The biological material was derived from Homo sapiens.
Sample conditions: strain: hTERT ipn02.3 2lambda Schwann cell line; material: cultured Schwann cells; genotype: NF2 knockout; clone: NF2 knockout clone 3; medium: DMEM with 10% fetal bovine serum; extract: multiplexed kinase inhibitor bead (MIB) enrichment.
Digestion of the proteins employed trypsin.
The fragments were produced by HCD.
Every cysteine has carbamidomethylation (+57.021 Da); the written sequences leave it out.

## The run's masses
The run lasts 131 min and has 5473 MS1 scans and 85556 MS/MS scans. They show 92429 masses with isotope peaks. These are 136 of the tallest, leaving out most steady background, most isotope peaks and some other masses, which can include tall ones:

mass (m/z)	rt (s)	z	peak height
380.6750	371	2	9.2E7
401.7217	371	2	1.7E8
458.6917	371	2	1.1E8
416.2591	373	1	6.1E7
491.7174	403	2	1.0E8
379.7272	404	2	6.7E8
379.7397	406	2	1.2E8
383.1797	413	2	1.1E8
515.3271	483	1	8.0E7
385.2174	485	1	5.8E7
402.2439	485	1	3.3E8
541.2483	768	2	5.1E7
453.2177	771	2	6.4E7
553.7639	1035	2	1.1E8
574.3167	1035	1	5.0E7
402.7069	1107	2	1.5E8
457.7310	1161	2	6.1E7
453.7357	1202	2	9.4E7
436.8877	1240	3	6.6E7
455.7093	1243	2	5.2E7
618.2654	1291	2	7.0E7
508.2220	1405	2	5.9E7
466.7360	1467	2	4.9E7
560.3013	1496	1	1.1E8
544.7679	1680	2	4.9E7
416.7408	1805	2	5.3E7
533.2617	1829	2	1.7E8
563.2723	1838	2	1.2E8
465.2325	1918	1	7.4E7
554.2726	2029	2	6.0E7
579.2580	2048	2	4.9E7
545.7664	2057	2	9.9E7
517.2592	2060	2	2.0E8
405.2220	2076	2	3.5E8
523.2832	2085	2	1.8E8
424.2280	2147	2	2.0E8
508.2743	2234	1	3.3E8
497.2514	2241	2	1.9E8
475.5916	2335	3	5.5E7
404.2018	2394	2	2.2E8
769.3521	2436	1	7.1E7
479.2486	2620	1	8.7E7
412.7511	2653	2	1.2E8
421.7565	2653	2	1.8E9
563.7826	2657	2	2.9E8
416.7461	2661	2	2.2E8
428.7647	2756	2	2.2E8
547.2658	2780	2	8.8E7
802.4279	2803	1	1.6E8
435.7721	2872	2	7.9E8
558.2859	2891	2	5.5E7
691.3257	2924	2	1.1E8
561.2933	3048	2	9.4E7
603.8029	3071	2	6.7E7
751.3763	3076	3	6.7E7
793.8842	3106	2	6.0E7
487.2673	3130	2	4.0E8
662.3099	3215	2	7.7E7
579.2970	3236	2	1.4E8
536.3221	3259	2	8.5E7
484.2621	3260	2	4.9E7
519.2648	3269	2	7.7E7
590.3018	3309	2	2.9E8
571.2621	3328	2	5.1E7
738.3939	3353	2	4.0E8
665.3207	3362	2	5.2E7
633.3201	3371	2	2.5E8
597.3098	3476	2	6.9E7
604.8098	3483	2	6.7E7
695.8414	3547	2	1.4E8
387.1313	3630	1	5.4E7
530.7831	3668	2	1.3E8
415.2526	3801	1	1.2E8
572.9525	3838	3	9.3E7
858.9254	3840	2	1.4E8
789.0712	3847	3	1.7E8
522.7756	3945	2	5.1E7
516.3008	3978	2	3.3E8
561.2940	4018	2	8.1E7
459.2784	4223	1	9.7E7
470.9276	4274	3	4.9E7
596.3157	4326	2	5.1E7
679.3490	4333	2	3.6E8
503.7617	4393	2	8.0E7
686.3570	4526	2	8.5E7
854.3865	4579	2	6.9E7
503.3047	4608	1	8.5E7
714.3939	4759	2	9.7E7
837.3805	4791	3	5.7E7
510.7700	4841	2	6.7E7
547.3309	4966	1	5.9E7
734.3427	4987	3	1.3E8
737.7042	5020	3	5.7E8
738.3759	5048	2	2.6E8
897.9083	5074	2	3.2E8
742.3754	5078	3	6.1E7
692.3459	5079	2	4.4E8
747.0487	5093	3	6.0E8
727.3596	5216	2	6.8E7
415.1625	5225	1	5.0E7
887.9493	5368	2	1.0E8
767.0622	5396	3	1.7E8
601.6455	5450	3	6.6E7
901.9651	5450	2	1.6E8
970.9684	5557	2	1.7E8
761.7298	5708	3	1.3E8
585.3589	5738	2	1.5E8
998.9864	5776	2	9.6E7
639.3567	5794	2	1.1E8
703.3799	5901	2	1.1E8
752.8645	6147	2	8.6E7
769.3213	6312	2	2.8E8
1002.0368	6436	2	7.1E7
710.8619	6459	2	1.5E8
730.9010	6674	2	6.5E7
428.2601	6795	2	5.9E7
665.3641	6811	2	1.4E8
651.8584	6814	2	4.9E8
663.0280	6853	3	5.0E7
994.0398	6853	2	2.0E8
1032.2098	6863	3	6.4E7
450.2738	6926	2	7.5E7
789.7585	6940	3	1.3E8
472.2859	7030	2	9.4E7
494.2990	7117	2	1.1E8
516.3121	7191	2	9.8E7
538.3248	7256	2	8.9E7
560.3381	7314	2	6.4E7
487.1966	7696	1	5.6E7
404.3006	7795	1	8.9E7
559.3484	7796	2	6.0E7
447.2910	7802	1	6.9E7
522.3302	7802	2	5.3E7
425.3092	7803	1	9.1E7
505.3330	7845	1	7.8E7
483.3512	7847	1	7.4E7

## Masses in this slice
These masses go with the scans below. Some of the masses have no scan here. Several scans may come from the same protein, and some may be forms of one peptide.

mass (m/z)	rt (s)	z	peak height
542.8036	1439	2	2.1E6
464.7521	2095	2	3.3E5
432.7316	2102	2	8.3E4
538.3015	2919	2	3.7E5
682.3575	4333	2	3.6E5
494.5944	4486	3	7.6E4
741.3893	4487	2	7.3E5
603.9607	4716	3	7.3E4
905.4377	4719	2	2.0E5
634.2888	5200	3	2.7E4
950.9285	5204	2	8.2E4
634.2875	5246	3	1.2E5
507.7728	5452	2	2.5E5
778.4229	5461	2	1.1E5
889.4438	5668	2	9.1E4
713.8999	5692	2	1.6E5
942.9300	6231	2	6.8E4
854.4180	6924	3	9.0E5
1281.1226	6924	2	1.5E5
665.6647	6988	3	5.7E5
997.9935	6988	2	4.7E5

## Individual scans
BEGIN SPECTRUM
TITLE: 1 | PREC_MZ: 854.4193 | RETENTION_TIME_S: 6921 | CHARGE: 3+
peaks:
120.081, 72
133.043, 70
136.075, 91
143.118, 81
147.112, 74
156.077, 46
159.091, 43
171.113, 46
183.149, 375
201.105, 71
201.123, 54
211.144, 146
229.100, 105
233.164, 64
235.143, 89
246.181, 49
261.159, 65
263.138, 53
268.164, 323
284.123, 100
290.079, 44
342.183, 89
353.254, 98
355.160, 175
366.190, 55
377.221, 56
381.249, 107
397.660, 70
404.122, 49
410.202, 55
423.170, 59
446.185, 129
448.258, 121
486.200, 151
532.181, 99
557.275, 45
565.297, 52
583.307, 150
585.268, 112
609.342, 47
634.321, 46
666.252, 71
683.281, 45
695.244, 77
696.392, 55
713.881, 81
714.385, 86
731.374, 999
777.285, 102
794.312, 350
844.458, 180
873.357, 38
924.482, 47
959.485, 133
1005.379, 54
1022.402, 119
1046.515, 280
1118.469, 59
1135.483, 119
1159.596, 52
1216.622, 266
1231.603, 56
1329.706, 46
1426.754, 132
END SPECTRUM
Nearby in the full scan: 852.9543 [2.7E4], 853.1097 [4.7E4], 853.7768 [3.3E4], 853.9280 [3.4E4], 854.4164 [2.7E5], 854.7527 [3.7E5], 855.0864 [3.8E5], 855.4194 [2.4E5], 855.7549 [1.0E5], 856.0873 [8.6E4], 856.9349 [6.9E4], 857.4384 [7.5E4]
Possible identities:
  VYCENQPMLPIGLSDIPGEAMVK (confidence 99%)
Interpreted peaks:
133.043  imm. C(cam)
136.075  imm. Y
143.118  int IG-CO
147.112  y1
171.113  int IG
183.149  int LP-CO
201.105  int PM-CO
201.123  int LS
211.144  int LP
229.100  int PM
235.143  a2
246.181  y2
263.138  b2
268.164  int PIG
284.123  int PGE
290.079  int CE
342.183  int PML
355.160  int PGEA
366.190  y7++
377.221  y3
381.249  int LPIG
404.122  int CEN
423.170  b3
448.258  y4
486.200  int PGEAM
532.181  int CENQ
583.307  int PIGLSD
585.268  int PGEAMV
609.342  int PMLPIG
634.321  y6
666.252  b5
713.881  y14++
714.385  y14++ iso1
731.374  y7
777.285  b6-NH3
794.312  b6
844.458  y8
873.357  b7-H2O
959.485  y9
1005.379  b8-NH3
1022.402  b8
1046.515  y10
1118.469  b9-NH3
1135.483  b9
1159.596  y11
1216.622  y12
1329.706  y13
1426.754  y14

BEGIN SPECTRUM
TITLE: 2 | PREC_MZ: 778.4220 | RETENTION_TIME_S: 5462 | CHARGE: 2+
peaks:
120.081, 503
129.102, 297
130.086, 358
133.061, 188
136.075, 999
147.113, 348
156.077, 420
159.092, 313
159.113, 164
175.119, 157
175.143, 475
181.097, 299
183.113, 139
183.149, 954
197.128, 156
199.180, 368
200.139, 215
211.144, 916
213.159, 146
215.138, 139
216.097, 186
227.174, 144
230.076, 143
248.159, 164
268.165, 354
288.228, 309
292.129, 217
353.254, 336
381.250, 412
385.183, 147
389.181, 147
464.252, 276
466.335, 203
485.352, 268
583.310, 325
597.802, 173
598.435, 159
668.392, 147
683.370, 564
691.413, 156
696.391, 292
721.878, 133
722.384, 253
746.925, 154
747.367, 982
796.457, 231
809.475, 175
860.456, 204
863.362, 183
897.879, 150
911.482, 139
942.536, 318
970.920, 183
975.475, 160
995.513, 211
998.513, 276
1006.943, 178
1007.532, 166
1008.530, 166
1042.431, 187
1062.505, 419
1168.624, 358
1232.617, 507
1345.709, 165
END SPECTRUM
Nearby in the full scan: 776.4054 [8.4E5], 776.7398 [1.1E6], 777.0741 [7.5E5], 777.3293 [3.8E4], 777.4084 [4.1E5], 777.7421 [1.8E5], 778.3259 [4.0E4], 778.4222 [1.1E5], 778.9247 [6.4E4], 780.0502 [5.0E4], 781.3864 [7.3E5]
Possible identities:
  LPIGLSDIPGEAM(ox)VK (confidence 99%)
Interpreted peaks:
129.102  y1-H2O
130.086  y1-NH3
147.113  y1
183.149  a2
211.144  b2
268.165  int PIG
353.254  a4
381.250  b4
464.252  y4
583.310  int PIGLSD
668.392  a7
683.370  y7-CH4SO
696.391  b7
721.878  y14++
747.367  y7
796.457  y8-CH4SO
809.475  b8
860.456  y8
911.482  y9-CH4SO
975.475  y9
998.513  y10-CH4SO
1062.505  y10
1168.624  y12-CH4SO
1232.617  y12
1345.709  y13

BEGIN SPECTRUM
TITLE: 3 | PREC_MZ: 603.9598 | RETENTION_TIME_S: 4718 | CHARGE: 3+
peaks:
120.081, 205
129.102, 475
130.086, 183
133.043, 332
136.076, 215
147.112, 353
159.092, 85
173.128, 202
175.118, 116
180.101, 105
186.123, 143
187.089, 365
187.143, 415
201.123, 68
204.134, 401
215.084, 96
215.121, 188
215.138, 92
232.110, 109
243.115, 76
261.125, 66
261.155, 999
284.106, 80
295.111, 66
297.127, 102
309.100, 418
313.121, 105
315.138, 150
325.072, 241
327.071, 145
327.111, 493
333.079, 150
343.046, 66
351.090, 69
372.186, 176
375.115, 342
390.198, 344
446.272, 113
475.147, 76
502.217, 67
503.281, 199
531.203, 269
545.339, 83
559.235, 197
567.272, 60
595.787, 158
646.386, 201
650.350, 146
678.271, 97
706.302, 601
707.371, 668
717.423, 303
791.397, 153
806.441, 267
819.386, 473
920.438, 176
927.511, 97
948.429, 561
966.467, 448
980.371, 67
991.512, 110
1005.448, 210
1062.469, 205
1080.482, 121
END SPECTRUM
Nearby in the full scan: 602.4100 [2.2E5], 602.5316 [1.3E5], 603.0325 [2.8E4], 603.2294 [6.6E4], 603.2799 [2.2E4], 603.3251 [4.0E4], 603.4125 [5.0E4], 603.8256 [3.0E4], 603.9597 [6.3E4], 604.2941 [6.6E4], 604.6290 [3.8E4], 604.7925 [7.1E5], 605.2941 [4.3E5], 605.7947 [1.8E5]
Possible identities:
  IM(ox)ASSPDM(ox)DLATVSALR (confidence 90%)
Interpreted peaks:
175.118  y1
243.115  b2-H2O
261.125  b2
446.272  y4
545.339  y5
595.787  y11-NH3++
646.386  y6
717.423  y7
980.371  b9

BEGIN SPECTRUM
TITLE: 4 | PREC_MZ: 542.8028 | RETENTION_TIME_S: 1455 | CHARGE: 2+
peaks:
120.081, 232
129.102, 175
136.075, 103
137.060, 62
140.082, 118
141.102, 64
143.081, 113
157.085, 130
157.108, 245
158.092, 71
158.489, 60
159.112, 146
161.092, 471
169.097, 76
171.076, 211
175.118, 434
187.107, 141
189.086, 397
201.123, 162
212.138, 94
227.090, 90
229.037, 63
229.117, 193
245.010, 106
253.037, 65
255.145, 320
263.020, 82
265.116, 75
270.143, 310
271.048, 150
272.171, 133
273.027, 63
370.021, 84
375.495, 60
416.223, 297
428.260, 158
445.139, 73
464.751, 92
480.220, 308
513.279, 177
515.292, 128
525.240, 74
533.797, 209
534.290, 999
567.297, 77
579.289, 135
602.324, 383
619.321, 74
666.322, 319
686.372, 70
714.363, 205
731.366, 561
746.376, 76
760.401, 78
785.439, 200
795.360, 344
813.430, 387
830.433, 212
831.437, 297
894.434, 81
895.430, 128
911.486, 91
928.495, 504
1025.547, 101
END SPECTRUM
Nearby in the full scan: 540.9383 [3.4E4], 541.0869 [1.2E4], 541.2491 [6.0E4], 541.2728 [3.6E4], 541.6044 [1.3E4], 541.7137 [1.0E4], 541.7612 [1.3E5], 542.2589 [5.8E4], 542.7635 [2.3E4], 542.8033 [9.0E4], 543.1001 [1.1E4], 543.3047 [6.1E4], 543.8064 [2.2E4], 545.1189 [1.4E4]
Possible identities:
  RPANQFVPR (confidence 99%)
Interpreted peaks:
120.081  imm. F
157.108  y1-H2O
158.092  y1-NH3
175.118  y1
255.145  y2-NH3
272.171  y2
416.223  y7++
464.751  y8++
533.797  parent-H2O++
534.290  parent-NH3++
567.297  b5
686.372  a6
714.363  b6
760.401  y6
785.439  a7
813.430  b7
831.437  y7
928.495  y8

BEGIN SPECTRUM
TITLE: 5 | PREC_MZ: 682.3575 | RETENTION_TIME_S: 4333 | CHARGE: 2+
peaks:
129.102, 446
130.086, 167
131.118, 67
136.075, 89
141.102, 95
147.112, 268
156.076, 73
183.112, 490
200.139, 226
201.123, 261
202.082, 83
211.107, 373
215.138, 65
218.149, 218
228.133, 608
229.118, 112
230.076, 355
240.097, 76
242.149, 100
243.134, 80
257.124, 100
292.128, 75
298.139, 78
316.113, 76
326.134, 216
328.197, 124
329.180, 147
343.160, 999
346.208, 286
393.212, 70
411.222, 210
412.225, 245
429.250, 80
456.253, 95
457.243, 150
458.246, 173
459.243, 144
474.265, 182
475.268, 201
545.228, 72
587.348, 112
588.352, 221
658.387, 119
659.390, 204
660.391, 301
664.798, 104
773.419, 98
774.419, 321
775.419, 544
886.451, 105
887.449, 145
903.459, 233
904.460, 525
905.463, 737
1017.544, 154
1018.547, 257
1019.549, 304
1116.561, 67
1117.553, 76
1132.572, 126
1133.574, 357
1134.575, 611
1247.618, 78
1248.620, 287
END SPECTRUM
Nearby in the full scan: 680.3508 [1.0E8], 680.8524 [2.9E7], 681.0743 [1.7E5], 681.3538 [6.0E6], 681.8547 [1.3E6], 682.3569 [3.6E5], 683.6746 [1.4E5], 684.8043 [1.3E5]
Possible identities: not identified

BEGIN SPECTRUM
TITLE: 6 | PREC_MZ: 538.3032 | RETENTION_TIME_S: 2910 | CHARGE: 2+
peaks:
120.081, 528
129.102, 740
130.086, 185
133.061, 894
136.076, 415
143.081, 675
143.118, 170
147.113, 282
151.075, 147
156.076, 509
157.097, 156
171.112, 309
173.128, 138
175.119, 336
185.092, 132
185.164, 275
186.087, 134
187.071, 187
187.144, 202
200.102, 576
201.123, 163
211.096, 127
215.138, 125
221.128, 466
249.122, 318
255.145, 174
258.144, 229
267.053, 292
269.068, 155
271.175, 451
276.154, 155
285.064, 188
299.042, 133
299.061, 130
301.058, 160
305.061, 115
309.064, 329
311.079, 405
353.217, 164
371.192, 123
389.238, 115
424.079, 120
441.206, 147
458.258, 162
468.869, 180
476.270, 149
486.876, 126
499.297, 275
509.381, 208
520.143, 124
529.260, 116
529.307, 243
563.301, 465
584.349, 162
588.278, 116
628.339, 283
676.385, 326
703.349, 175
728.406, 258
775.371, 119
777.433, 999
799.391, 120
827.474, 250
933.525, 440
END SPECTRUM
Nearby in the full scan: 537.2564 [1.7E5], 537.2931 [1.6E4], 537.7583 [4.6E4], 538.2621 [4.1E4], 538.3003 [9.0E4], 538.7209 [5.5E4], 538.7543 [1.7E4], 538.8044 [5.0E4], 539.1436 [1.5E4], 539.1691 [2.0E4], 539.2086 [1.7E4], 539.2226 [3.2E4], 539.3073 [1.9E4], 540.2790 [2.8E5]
Possible identities:
  AAGVTISSIEK (confidence 99%)
Interpreted peaks:
129.102  y1-H2O
130.086  y1-NH3
143.081  b2
147.113  y1
200.102  b3
258.144  y2-H2O
276.154  y2
389.238  y3
458.258  y4-H2O
476.270  y4
563.301  y5
676.385  y6
777.433  y7
933.525  y9

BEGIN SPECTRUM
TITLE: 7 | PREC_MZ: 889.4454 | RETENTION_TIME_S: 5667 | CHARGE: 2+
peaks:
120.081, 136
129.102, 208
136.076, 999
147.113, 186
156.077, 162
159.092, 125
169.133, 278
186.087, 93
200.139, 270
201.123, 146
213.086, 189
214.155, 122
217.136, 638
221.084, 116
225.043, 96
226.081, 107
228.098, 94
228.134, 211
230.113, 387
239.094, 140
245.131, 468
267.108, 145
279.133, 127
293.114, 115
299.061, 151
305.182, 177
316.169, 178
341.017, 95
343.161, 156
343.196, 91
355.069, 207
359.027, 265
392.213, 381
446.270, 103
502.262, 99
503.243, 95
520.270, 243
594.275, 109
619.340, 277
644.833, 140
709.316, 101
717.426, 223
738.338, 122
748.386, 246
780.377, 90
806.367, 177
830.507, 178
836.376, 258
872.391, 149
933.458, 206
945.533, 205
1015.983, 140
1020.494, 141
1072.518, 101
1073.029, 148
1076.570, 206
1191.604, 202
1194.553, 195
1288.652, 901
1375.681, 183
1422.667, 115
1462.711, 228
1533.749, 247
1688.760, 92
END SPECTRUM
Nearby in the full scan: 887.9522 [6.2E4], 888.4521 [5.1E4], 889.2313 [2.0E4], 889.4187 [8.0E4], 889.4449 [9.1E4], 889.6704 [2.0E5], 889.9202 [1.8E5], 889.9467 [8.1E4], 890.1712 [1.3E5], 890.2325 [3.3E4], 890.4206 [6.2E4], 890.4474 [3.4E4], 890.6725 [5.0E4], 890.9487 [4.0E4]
Possible identities:
  IMASSPDMDLATVSALR (confidence 99%)
Interpreted peaks:
217.136  a2
245.131  b2
316.169  b3
343.161  int ASSP
446.270  y4
644.833  y12++
717.426  y7
830.507  y8
945.533  y9
1076.570  y10
1191.604  y11
1288.652  y12
1375.681  y13
1462.711  y14
1533.749  y15

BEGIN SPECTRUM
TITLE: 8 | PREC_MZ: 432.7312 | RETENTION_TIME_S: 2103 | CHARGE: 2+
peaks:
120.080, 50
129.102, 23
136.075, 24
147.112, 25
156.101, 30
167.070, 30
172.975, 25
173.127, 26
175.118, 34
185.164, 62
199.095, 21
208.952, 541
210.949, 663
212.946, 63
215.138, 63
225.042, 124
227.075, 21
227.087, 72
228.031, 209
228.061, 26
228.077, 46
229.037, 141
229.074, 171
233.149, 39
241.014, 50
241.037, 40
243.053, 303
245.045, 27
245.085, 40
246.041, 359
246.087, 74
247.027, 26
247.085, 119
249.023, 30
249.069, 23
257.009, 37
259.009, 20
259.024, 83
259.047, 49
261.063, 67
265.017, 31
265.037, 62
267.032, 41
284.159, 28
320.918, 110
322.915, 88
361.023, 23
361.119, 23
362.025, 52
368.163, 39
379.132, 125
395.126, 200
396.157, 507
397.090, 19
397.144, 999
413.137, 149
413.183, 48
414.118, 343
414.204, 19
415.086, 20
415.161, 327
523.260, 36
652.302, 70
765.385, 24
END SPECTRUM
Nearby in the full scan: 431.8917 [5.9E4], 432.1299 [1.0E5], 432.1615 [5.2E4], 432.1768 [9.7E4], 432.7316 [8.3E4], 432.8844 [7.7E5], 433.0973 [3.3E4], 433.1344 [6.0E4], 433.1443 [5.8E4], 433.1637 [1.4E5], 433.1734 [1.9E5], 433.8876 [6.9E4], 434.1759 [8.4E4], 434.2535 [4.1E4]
Possible identities:
  VLESGGFR (confidence 55%)
Interpreted peaks:
120.080  imm. F
175.118  y1
185.164  a2
523.260  y5
652.302  y6
765.385  y7

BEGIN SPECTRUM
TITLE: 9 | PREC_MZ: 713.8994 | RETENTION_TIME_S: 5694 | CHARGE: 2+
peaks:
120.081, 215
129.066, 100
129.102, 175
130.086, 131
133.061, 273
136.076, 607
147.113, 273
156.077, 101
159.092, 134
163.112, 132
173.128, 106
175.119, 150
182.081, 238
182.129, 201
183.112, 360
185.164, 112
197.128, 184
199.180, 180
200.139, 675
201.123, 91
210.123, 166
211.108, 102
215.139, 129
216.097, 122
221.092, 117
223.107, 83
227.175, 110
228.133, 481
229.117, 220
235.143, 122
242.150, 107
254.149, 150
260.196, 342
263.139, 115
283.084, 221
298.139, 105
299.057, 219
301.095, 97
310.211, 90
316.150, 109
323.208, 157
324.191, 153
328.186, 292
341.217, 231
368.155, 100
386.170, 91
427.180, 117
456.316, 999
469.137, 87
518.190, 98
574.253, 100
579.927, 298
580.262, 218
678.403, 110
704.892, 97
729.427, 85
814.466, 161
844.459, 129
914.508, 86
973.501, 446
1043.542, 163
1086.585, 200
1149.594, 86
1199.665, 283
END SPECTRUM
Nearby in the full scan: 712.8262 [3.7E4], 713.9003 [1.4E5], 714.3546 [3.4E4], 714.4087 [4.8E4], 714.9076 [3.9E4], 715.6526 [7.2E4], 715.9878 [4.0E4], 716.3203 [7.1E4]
Possible identities:
  QVLIEDCIPVLK (confidence 99%)
Interpreted peaks:
129.102  y1-H2O
130.086  y1-NH3
147.113  y1
197.128  int PV
199.180  int LI-CO
200.139  a2
210.123  b2-H2O
211.108  b2-NH3
227.175  int LI
228.133  b2
260.196  y2
310.211  int IPV
323.208  b3-H2O
324.191  b3-NH3
341.217  b3
456.316  y4
518.190  int IEDC
704.892  parent-H2O++
729.427  y6
844.459  y7
973.501  y8
1086.585  y9
1149.594  b10-H2O
1199.665  y10

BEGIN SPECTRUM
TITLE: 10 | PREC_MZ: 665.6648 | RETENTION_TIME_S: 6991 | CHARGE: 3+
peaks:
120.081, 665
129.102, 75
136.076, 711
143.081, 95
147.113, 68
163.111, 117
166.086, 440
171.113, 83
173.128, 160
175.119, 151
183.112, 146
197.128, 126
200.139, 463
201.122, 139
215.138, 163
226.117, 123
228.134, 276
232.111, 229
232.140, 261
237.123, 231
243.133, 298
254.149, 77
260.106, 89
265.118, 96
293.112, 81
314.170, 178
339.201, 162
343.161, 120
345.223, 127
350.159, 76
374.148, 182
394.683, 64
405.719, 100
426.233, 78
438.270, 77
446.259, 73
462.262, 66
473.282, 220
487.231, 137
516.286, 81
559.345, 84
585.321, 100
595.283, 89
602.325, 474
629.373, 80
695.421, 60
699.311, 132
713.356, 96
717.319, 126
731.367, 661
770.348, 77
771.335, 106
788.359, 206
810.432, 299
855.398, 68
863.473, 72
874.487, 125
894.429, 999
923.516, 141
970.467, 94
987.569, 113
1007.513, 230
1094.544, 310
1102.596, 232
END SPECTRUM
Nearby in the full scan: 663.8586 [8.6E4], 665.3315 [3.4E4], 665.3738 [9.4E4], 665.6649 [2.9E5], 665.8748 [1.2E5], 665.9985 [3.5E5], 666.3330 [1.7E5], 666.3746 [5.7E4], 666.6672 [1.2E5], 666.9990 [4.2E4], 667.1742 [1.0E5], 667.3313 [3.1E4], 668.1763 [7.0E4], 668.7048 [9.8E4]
Possible identities:
  CVNLTEALSLYEEQLGR (confidence 99%)
Interpreted peaks:
136.076  imm. Y
171.113  int LG
173.128  int LS-CO
175.119  y1
183.112  int LS-H2O
197.128  int LT-H2O
200.139  int NL-CO
201.122  int LS
215.138  int LT
228.134  int NL
232.111  a2
232.140  y2
260.106  b2
265.118  int YE-CO
293.112  int YE
314.170  int EAL
345.223  y3
374.148  b3
473.282  y4
487.231  b4
602.325  y5
699.311  b6-H2O
713.356  y6-H2O
717.319  b6
731.367  y6
770.348  b7-H2O
771.335  b7-NH3
788.359  b7
894.429  y7
970.467  b9-H2O
1007.513  y8
1094.544  y9

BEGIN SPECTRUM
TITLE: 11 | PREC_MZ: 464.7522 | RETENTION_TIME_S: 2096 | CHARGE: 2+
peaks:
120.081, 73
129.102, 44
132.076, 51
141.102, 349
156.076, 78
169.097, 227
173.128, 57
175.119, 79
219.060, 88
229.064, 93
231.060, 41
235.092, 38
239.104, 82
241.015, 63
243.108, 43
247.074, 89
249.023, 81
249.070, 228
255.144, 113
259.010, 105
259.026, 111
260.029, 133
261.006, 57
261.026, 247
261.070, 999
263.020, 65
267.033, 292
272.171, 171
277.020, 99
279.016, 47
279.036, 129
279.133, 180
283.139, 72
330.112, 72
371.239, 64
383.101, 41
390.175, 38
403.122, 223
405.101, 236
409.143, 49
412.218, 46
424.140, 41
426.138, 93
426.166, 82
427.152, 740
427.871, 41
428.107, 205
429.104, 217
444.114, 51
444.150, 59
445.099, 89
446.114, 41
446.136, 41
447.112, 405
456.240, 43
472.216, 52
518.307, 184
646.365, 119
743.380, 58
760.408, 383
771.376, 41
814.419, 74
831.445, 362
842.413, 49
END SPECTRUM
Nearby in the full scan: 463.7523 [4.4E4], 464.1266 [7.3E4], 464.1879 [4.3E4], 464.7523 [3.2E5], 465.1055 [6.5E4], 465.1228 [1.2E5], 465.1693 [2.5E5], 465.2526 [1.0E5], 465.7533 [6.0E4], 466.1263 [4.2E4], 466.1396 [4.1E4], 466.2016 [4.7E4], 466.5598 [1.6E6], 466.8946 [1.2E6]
Relative to scan 4, the neutral mass is about 156.10 Da lighter. Shared peaks include that scan's y1, y2, y6 and y7.
Possible identities:
  PANQFVPR (confidence 99%)
Interpreted peaks:
120.081  imm. F
141.102  a2
169.097  b2
175.119  y1
255.144  a3
272.171  y2
283.139  b3
371.239  y3
390.175  int NQF
456.240  parent-NH3++
518.307  y4
646.365  y5
743.380  y6-NH3
760.408  y6
814.419  y7-NH3
831.445  y7

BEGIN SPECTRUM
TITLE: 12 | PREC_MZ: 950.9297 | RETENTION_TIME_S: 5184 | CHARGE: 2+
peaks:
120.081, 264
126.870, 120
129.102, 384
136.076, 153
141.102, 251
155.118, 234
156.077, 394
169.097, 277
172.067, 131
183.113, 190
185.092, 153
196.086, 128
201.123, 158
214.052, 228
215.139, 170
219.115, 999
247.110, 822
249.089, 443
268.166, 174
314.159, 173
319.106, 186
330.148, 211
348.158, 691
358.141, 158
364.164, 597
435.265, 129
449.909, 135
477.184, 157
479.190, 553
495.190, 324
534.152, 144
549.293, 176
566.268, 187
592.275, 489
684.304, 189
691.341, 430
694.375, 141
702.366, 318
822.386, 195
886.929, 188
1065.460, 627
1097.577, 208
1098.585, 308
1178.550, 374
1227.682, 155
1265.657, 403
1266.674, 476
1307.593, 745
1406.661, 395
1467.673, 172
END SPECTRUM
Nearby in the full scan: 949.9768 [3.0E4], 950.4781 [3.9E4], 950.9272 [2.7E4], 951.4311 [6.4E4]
Possible identities:
  M(ox)VTM(ox)VEIDQMVIDGCK (confidence 99%)
Interpreted peaks:
129.102  y1-H2O
183.113  b2-CH4SO
201.123  int VT
219.115  a2
247.110  b2
249.089  int TM(ox)
330.148  b3-H2O
348.158  b3
364.164  y3
477.184  b4-H2O
479.190  y4
495.190  b4
592.275  y5
691.341  y6
822.386  y7
1065.460  y9
1178.550  y10
1307.593  y11
1406.661  y12

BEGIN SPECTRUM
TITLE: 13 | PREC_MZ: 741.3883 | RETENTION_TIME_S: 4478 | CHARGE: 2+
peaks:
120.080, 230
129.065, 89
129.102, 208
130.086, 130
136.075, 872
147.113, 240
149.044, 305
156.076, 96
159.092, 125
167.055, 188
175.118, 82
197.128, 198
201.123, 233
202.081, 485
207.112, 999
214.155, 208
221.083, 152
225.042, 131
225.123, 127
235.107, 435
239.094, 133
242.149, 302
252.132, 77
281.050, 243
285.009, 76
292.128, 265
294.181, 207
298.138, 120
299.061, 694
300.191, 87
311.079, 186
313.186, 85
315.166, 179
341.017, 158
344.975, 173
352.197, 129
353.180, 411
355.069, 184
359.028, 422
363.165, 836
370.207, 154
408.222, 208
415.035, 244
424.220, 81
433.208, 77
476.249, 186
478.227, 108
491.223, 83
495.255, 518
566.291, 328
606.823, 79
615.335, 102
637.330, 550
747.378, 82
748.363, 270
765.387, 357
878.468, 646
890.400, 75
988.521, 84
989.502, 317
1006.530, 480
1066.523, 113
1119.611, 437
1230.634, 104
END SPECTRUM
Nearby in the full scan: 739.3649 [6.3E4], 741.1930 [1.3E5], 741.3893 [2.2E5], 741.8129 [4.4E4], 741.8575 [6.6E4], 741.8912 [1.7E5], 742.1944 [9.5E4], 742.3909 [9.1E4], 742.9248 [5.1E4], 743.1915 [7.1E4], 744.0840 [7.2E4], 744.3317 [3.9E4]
Possible identities:
  AYQLQLQAASNFK (confidence 99%)
Interpreted peaks:
120.080  imm. F
129.102  y1-H2O
130.086  y1-NH3
136.075  imm. Y
147.113  y1
202.081  int SN
207.112  a2
214.155  int QL-CO
235.107  b2
242.149  int QL
292.128  int YQ
294.181  y2
313.186  int LQA
363.165  b3
370.207  int QLQ
408.222  y3
476.249  b4
478.227  y4-NH3
495.255  y4
566.291  y5
615.335  y11-H2O++
637.330  y6
747.378  y7-H2O
748.363  y7-NH3
765.387  y7
878.468  y8
988.521  y9-H2O
989.502  y9-NH3
1006.530  y9
1119.611  y10
1230.634  y11-NH3

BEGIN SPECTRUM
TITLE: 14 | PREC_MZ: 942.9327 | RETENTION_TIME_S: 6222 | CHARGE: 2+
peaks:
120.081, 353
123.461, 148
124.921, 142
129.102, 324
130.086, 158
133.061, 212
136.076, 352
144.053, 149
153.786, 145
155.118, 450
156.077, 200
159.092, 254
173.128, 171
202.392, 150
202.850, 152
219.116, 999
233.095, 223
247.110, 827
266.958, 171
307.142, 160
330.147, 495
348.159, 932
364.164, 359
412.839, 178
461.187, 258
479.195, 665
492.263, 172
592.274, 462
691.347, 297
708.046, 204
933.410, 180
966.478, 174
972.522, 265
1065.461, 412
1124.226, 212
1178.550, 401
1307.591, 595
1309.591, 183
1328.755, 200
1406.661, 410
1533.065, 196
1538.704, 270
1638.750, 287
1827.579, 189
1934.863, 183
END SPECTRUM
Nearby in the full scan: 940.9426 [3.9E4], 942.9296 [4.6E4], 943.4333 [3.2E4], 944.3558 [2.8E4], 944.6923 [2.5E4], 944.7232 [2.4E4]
Relative to scan 12, the neutral mass is about 15.99 Da lighter. The peaks in common include that scan's b2, b3, y3, y5, y6, y9, y10 and y11. Moved by the same mass: scan 12's b4 to 479.195.
Possible identities:
  M(ox)VTMVEIDQMVIDGCK (confidence 99%)
Interpreted peaks:
129.102  y1-H2O
130.086  y1-NH3
219.116  a2
233.095  int TM
247.110  b2
307.142  y2
330.147  b3-H2O
348.159  b3
364.164  y3
461.187  b4-H2O
479.195  b4
592.274  y5
691.347  y6
933.410  y8-NH3
1065.461  y9
1178.550  y10
1307.591  y11
1406.661  b12
1638.750  y14

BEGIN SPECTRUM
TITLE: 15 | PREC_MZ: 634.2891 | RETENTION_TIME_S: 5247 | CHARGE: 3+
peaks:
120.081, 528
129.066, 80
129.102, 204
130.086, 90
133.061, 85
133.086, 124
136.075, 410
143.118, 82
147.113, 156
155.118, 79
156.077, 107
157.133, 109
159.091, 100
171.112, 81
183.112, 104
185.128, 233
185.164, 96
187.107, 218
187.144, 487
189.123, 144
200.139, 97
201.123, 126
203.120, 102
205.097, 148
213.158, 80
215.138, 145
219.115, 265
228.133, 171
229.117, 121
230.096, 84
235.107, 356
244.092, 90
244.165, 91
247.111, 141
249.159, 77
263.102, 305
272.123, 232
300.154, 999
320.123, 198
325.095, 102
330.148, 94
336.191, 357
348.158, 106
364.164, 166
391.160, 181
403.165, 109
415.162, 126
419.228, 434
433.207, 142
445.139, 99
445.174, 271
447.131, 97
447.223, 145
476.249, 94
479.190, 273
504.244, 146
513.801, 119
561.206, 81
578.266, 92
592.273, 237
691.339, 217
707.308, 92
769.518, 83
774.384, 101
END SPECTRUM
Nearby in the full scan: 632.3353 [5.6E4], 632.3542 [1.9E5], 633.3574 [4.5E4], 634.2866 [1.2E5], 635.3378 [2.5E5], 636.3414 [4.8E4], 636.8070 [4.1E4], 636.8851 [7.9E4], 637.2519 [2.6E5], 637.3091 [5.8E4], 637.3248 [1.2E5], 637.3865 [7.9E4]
Same neutral mass as scan 12, in a different charge state. A modification may sit on another residue here, which would move the fragments between the two sites. Recurring here: that scan's b2, b3, y3, y5 and y6.
Possible identities:
  M(ox)VTMVEIDQM(ox)VIDGCK (confidence 98%)
Interpreted peaks:
129.102  y1-H2O
130.086  y1-NH3
147.113  y1
183.112  b2-CH4SO
219.115  a2
247.111  b2
330.148  b3-H2O
348.158  b3
364.164  y3
578.266  b5
592.273  y5
691.339  y6
707.308  b6
774.384  y7-CH4SO

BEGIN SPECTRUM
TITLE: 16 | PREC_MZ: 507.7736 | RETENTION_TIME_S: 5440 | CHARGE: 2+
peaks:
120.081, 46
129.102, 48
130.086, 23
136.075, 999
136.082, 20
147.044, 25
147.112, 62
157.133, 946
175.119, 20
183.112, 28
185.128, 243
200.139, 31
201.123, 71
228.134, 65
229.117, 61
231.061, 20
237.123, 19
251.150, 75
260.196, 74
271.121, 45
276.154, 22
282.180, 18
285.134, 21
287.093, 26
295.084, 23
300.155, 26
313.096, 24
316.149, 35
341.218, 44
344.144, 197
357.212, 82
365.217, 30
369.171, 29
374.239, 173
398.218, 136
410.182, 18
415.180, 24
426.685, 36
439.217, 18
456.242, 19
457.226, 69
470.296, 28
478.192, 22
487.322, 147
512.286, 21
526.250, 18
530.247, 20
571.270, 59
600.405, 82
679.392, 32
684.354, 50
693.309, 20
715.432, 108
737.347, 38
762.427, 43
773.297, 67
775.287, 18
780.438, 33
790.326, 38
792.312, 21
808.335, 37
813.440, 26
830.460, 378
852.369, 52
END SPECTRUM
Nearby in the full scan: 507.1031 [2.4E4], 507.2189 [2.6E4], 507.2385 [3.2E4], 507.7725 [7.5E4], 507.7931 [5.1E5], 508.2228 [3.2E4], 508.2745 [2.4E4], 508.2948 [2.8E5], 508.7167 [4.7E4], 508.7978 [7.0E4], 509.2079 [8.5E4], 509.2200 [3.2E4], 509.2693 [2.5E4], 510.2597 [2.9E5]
Possible identities:
  DDINLLPSK (confidence 75%)
Interpreted peaks:
129.102  y1-H2O
130.086  y1-NH3
147.112  y1
231.061  b2
316.149  a3
344.144  b3
571.270  b5
684.354  b6
Another precursor seems to contribute: ALDDILNLK (2+, m/z 507.79): b2 185.128, y2 260.196, b3 300.155, y3 374.239, b4 415.180, y4 487.322, y5 600.405, y6 715.432, y7 830.460

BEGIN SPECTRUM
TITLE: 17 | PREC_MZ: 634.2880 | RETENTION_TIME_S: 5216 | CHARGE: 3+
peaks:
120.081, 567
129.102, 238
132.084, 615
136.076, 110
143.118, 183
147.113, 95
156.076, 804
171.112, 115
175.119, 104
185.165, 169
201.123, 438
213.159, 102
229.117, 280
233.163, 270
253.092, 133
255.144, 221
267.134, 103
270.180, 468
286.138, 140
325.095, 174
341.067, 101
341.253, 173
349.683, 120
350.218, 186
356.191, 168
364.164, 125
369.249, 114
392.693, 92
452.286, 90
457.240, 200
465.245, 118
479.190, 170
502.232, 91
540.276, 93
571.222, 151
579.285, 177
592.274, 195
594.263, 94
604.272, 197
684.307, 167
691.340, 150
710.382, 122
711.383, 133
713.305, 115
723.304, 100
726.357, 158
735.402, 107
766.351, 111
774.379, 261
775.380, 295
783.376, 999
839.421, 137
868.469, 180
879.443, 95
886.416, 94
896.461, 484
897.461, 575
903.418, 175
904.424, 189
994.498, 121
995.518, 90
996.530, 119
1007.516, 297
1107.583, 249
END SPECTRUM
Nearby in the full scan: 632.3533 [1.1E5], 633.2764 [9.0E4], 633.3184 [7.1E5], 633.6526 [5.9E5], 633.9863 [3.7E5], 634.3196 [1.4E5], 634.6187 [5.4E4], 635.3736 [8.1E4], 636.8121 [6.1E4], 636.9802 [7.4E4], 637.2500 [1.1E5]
The same neutral mass as scan 12, in a different charge state. The peaks in common include that scan's y3, y4, y5 and y6.
Possible identities:
  M(ox)VTM(ox)VEIDQMVIDGCK (confidence 85%)
  MVTM(ox)VEIDQM(ox)VIDGCK (confidence 5%)
Too few site-determining ions to place the modification firmly.
Interpreted peaks, assuming the first:
129.102  y1-H2O
147.113  y1
364.164  y3
479.190  y4
592.274  y5
594.263  b5
691.340  y6
723.304  b6

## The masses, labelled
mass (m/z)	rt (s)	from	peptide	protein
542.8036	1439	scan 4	RPANQFVPR	CSNK2B
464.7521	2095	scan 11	PANQFVPR	CSNK2B
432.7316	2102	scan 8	VLESGGFR (uncertain)	PYCR1, if the peptide is right
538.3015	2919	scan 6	AAGVTISSIEK	PYCR1
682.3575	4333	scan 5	unknown	-
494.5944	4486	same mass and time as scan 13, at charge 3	AYQLQLQAASNFK	CSNK2B
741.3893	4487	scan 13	AYQLQLQAASNFK	CSNK2B
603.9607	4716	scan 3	IM(ox)ASSPDM(ox)DLATVSALR	PYCR1
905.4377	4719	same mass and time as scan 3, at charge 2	IM(ox)ASSPDM(ox)DLATVSALR	PYCR1
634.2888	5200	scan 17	M(ox)VTM(ox)VEIDQMVIDGCK (site uncertain)	SMS
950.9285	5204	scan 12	M(ox)VTM(ox)VEIDQMVIDGCK	SMS
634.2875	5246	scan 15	M(ox)VTMVEIDQM(ox)VIDGCK	SMS
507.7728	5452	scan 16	DDINLLPSK (uncertain)	TPX2, if the peptide is right
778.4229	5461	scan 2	LPIGLSDIPGEAM(ox)VK	CSNK2B
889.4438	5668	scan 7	IMASSPDMDLATVSALR	PYCR1
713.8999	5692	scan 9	QVLIEDCIPVLK	SMS
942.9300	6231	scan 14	M(ox)VTMVEIDQMVIDGCK	SMS
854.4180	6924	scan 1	VYCENQPMLPIGLSDIPGEAMVK	CSNK2B
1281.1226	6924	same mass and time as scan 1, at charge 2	VYCENQPMLPIGLSDIPGEAMVK	CSNK2B
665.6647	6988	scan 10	CVNLTEALSLYEEQLGR	SMS
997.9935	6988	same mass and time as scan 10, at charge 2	CVNLTEALSLYEEQLGR	SMS

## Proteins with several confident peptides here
- Scans 1, 2, 4, 11 and 13: 5 peptides of Casein kinase II subunit beta (CSNK2B, P67870). These scans cover residues 112-134, 178-186 and 196-208 of its 215 residues.
- Scans 3, 6 and 7: 2 peptides of Pyrroline-5-carboxylate reductase 1, mitochondrial (PYCR1, P32322). These scans cover residues 30-46 and 96-106 of its 319 residues. Scan 8 may belong here too.
- Scans 9, 10, 12, 14, 15 and 17: 3 peptides of Spermine synthase (SMS, P52788). These scans cover residues 215-230, 250-261 and 318-334 of its 366 residues.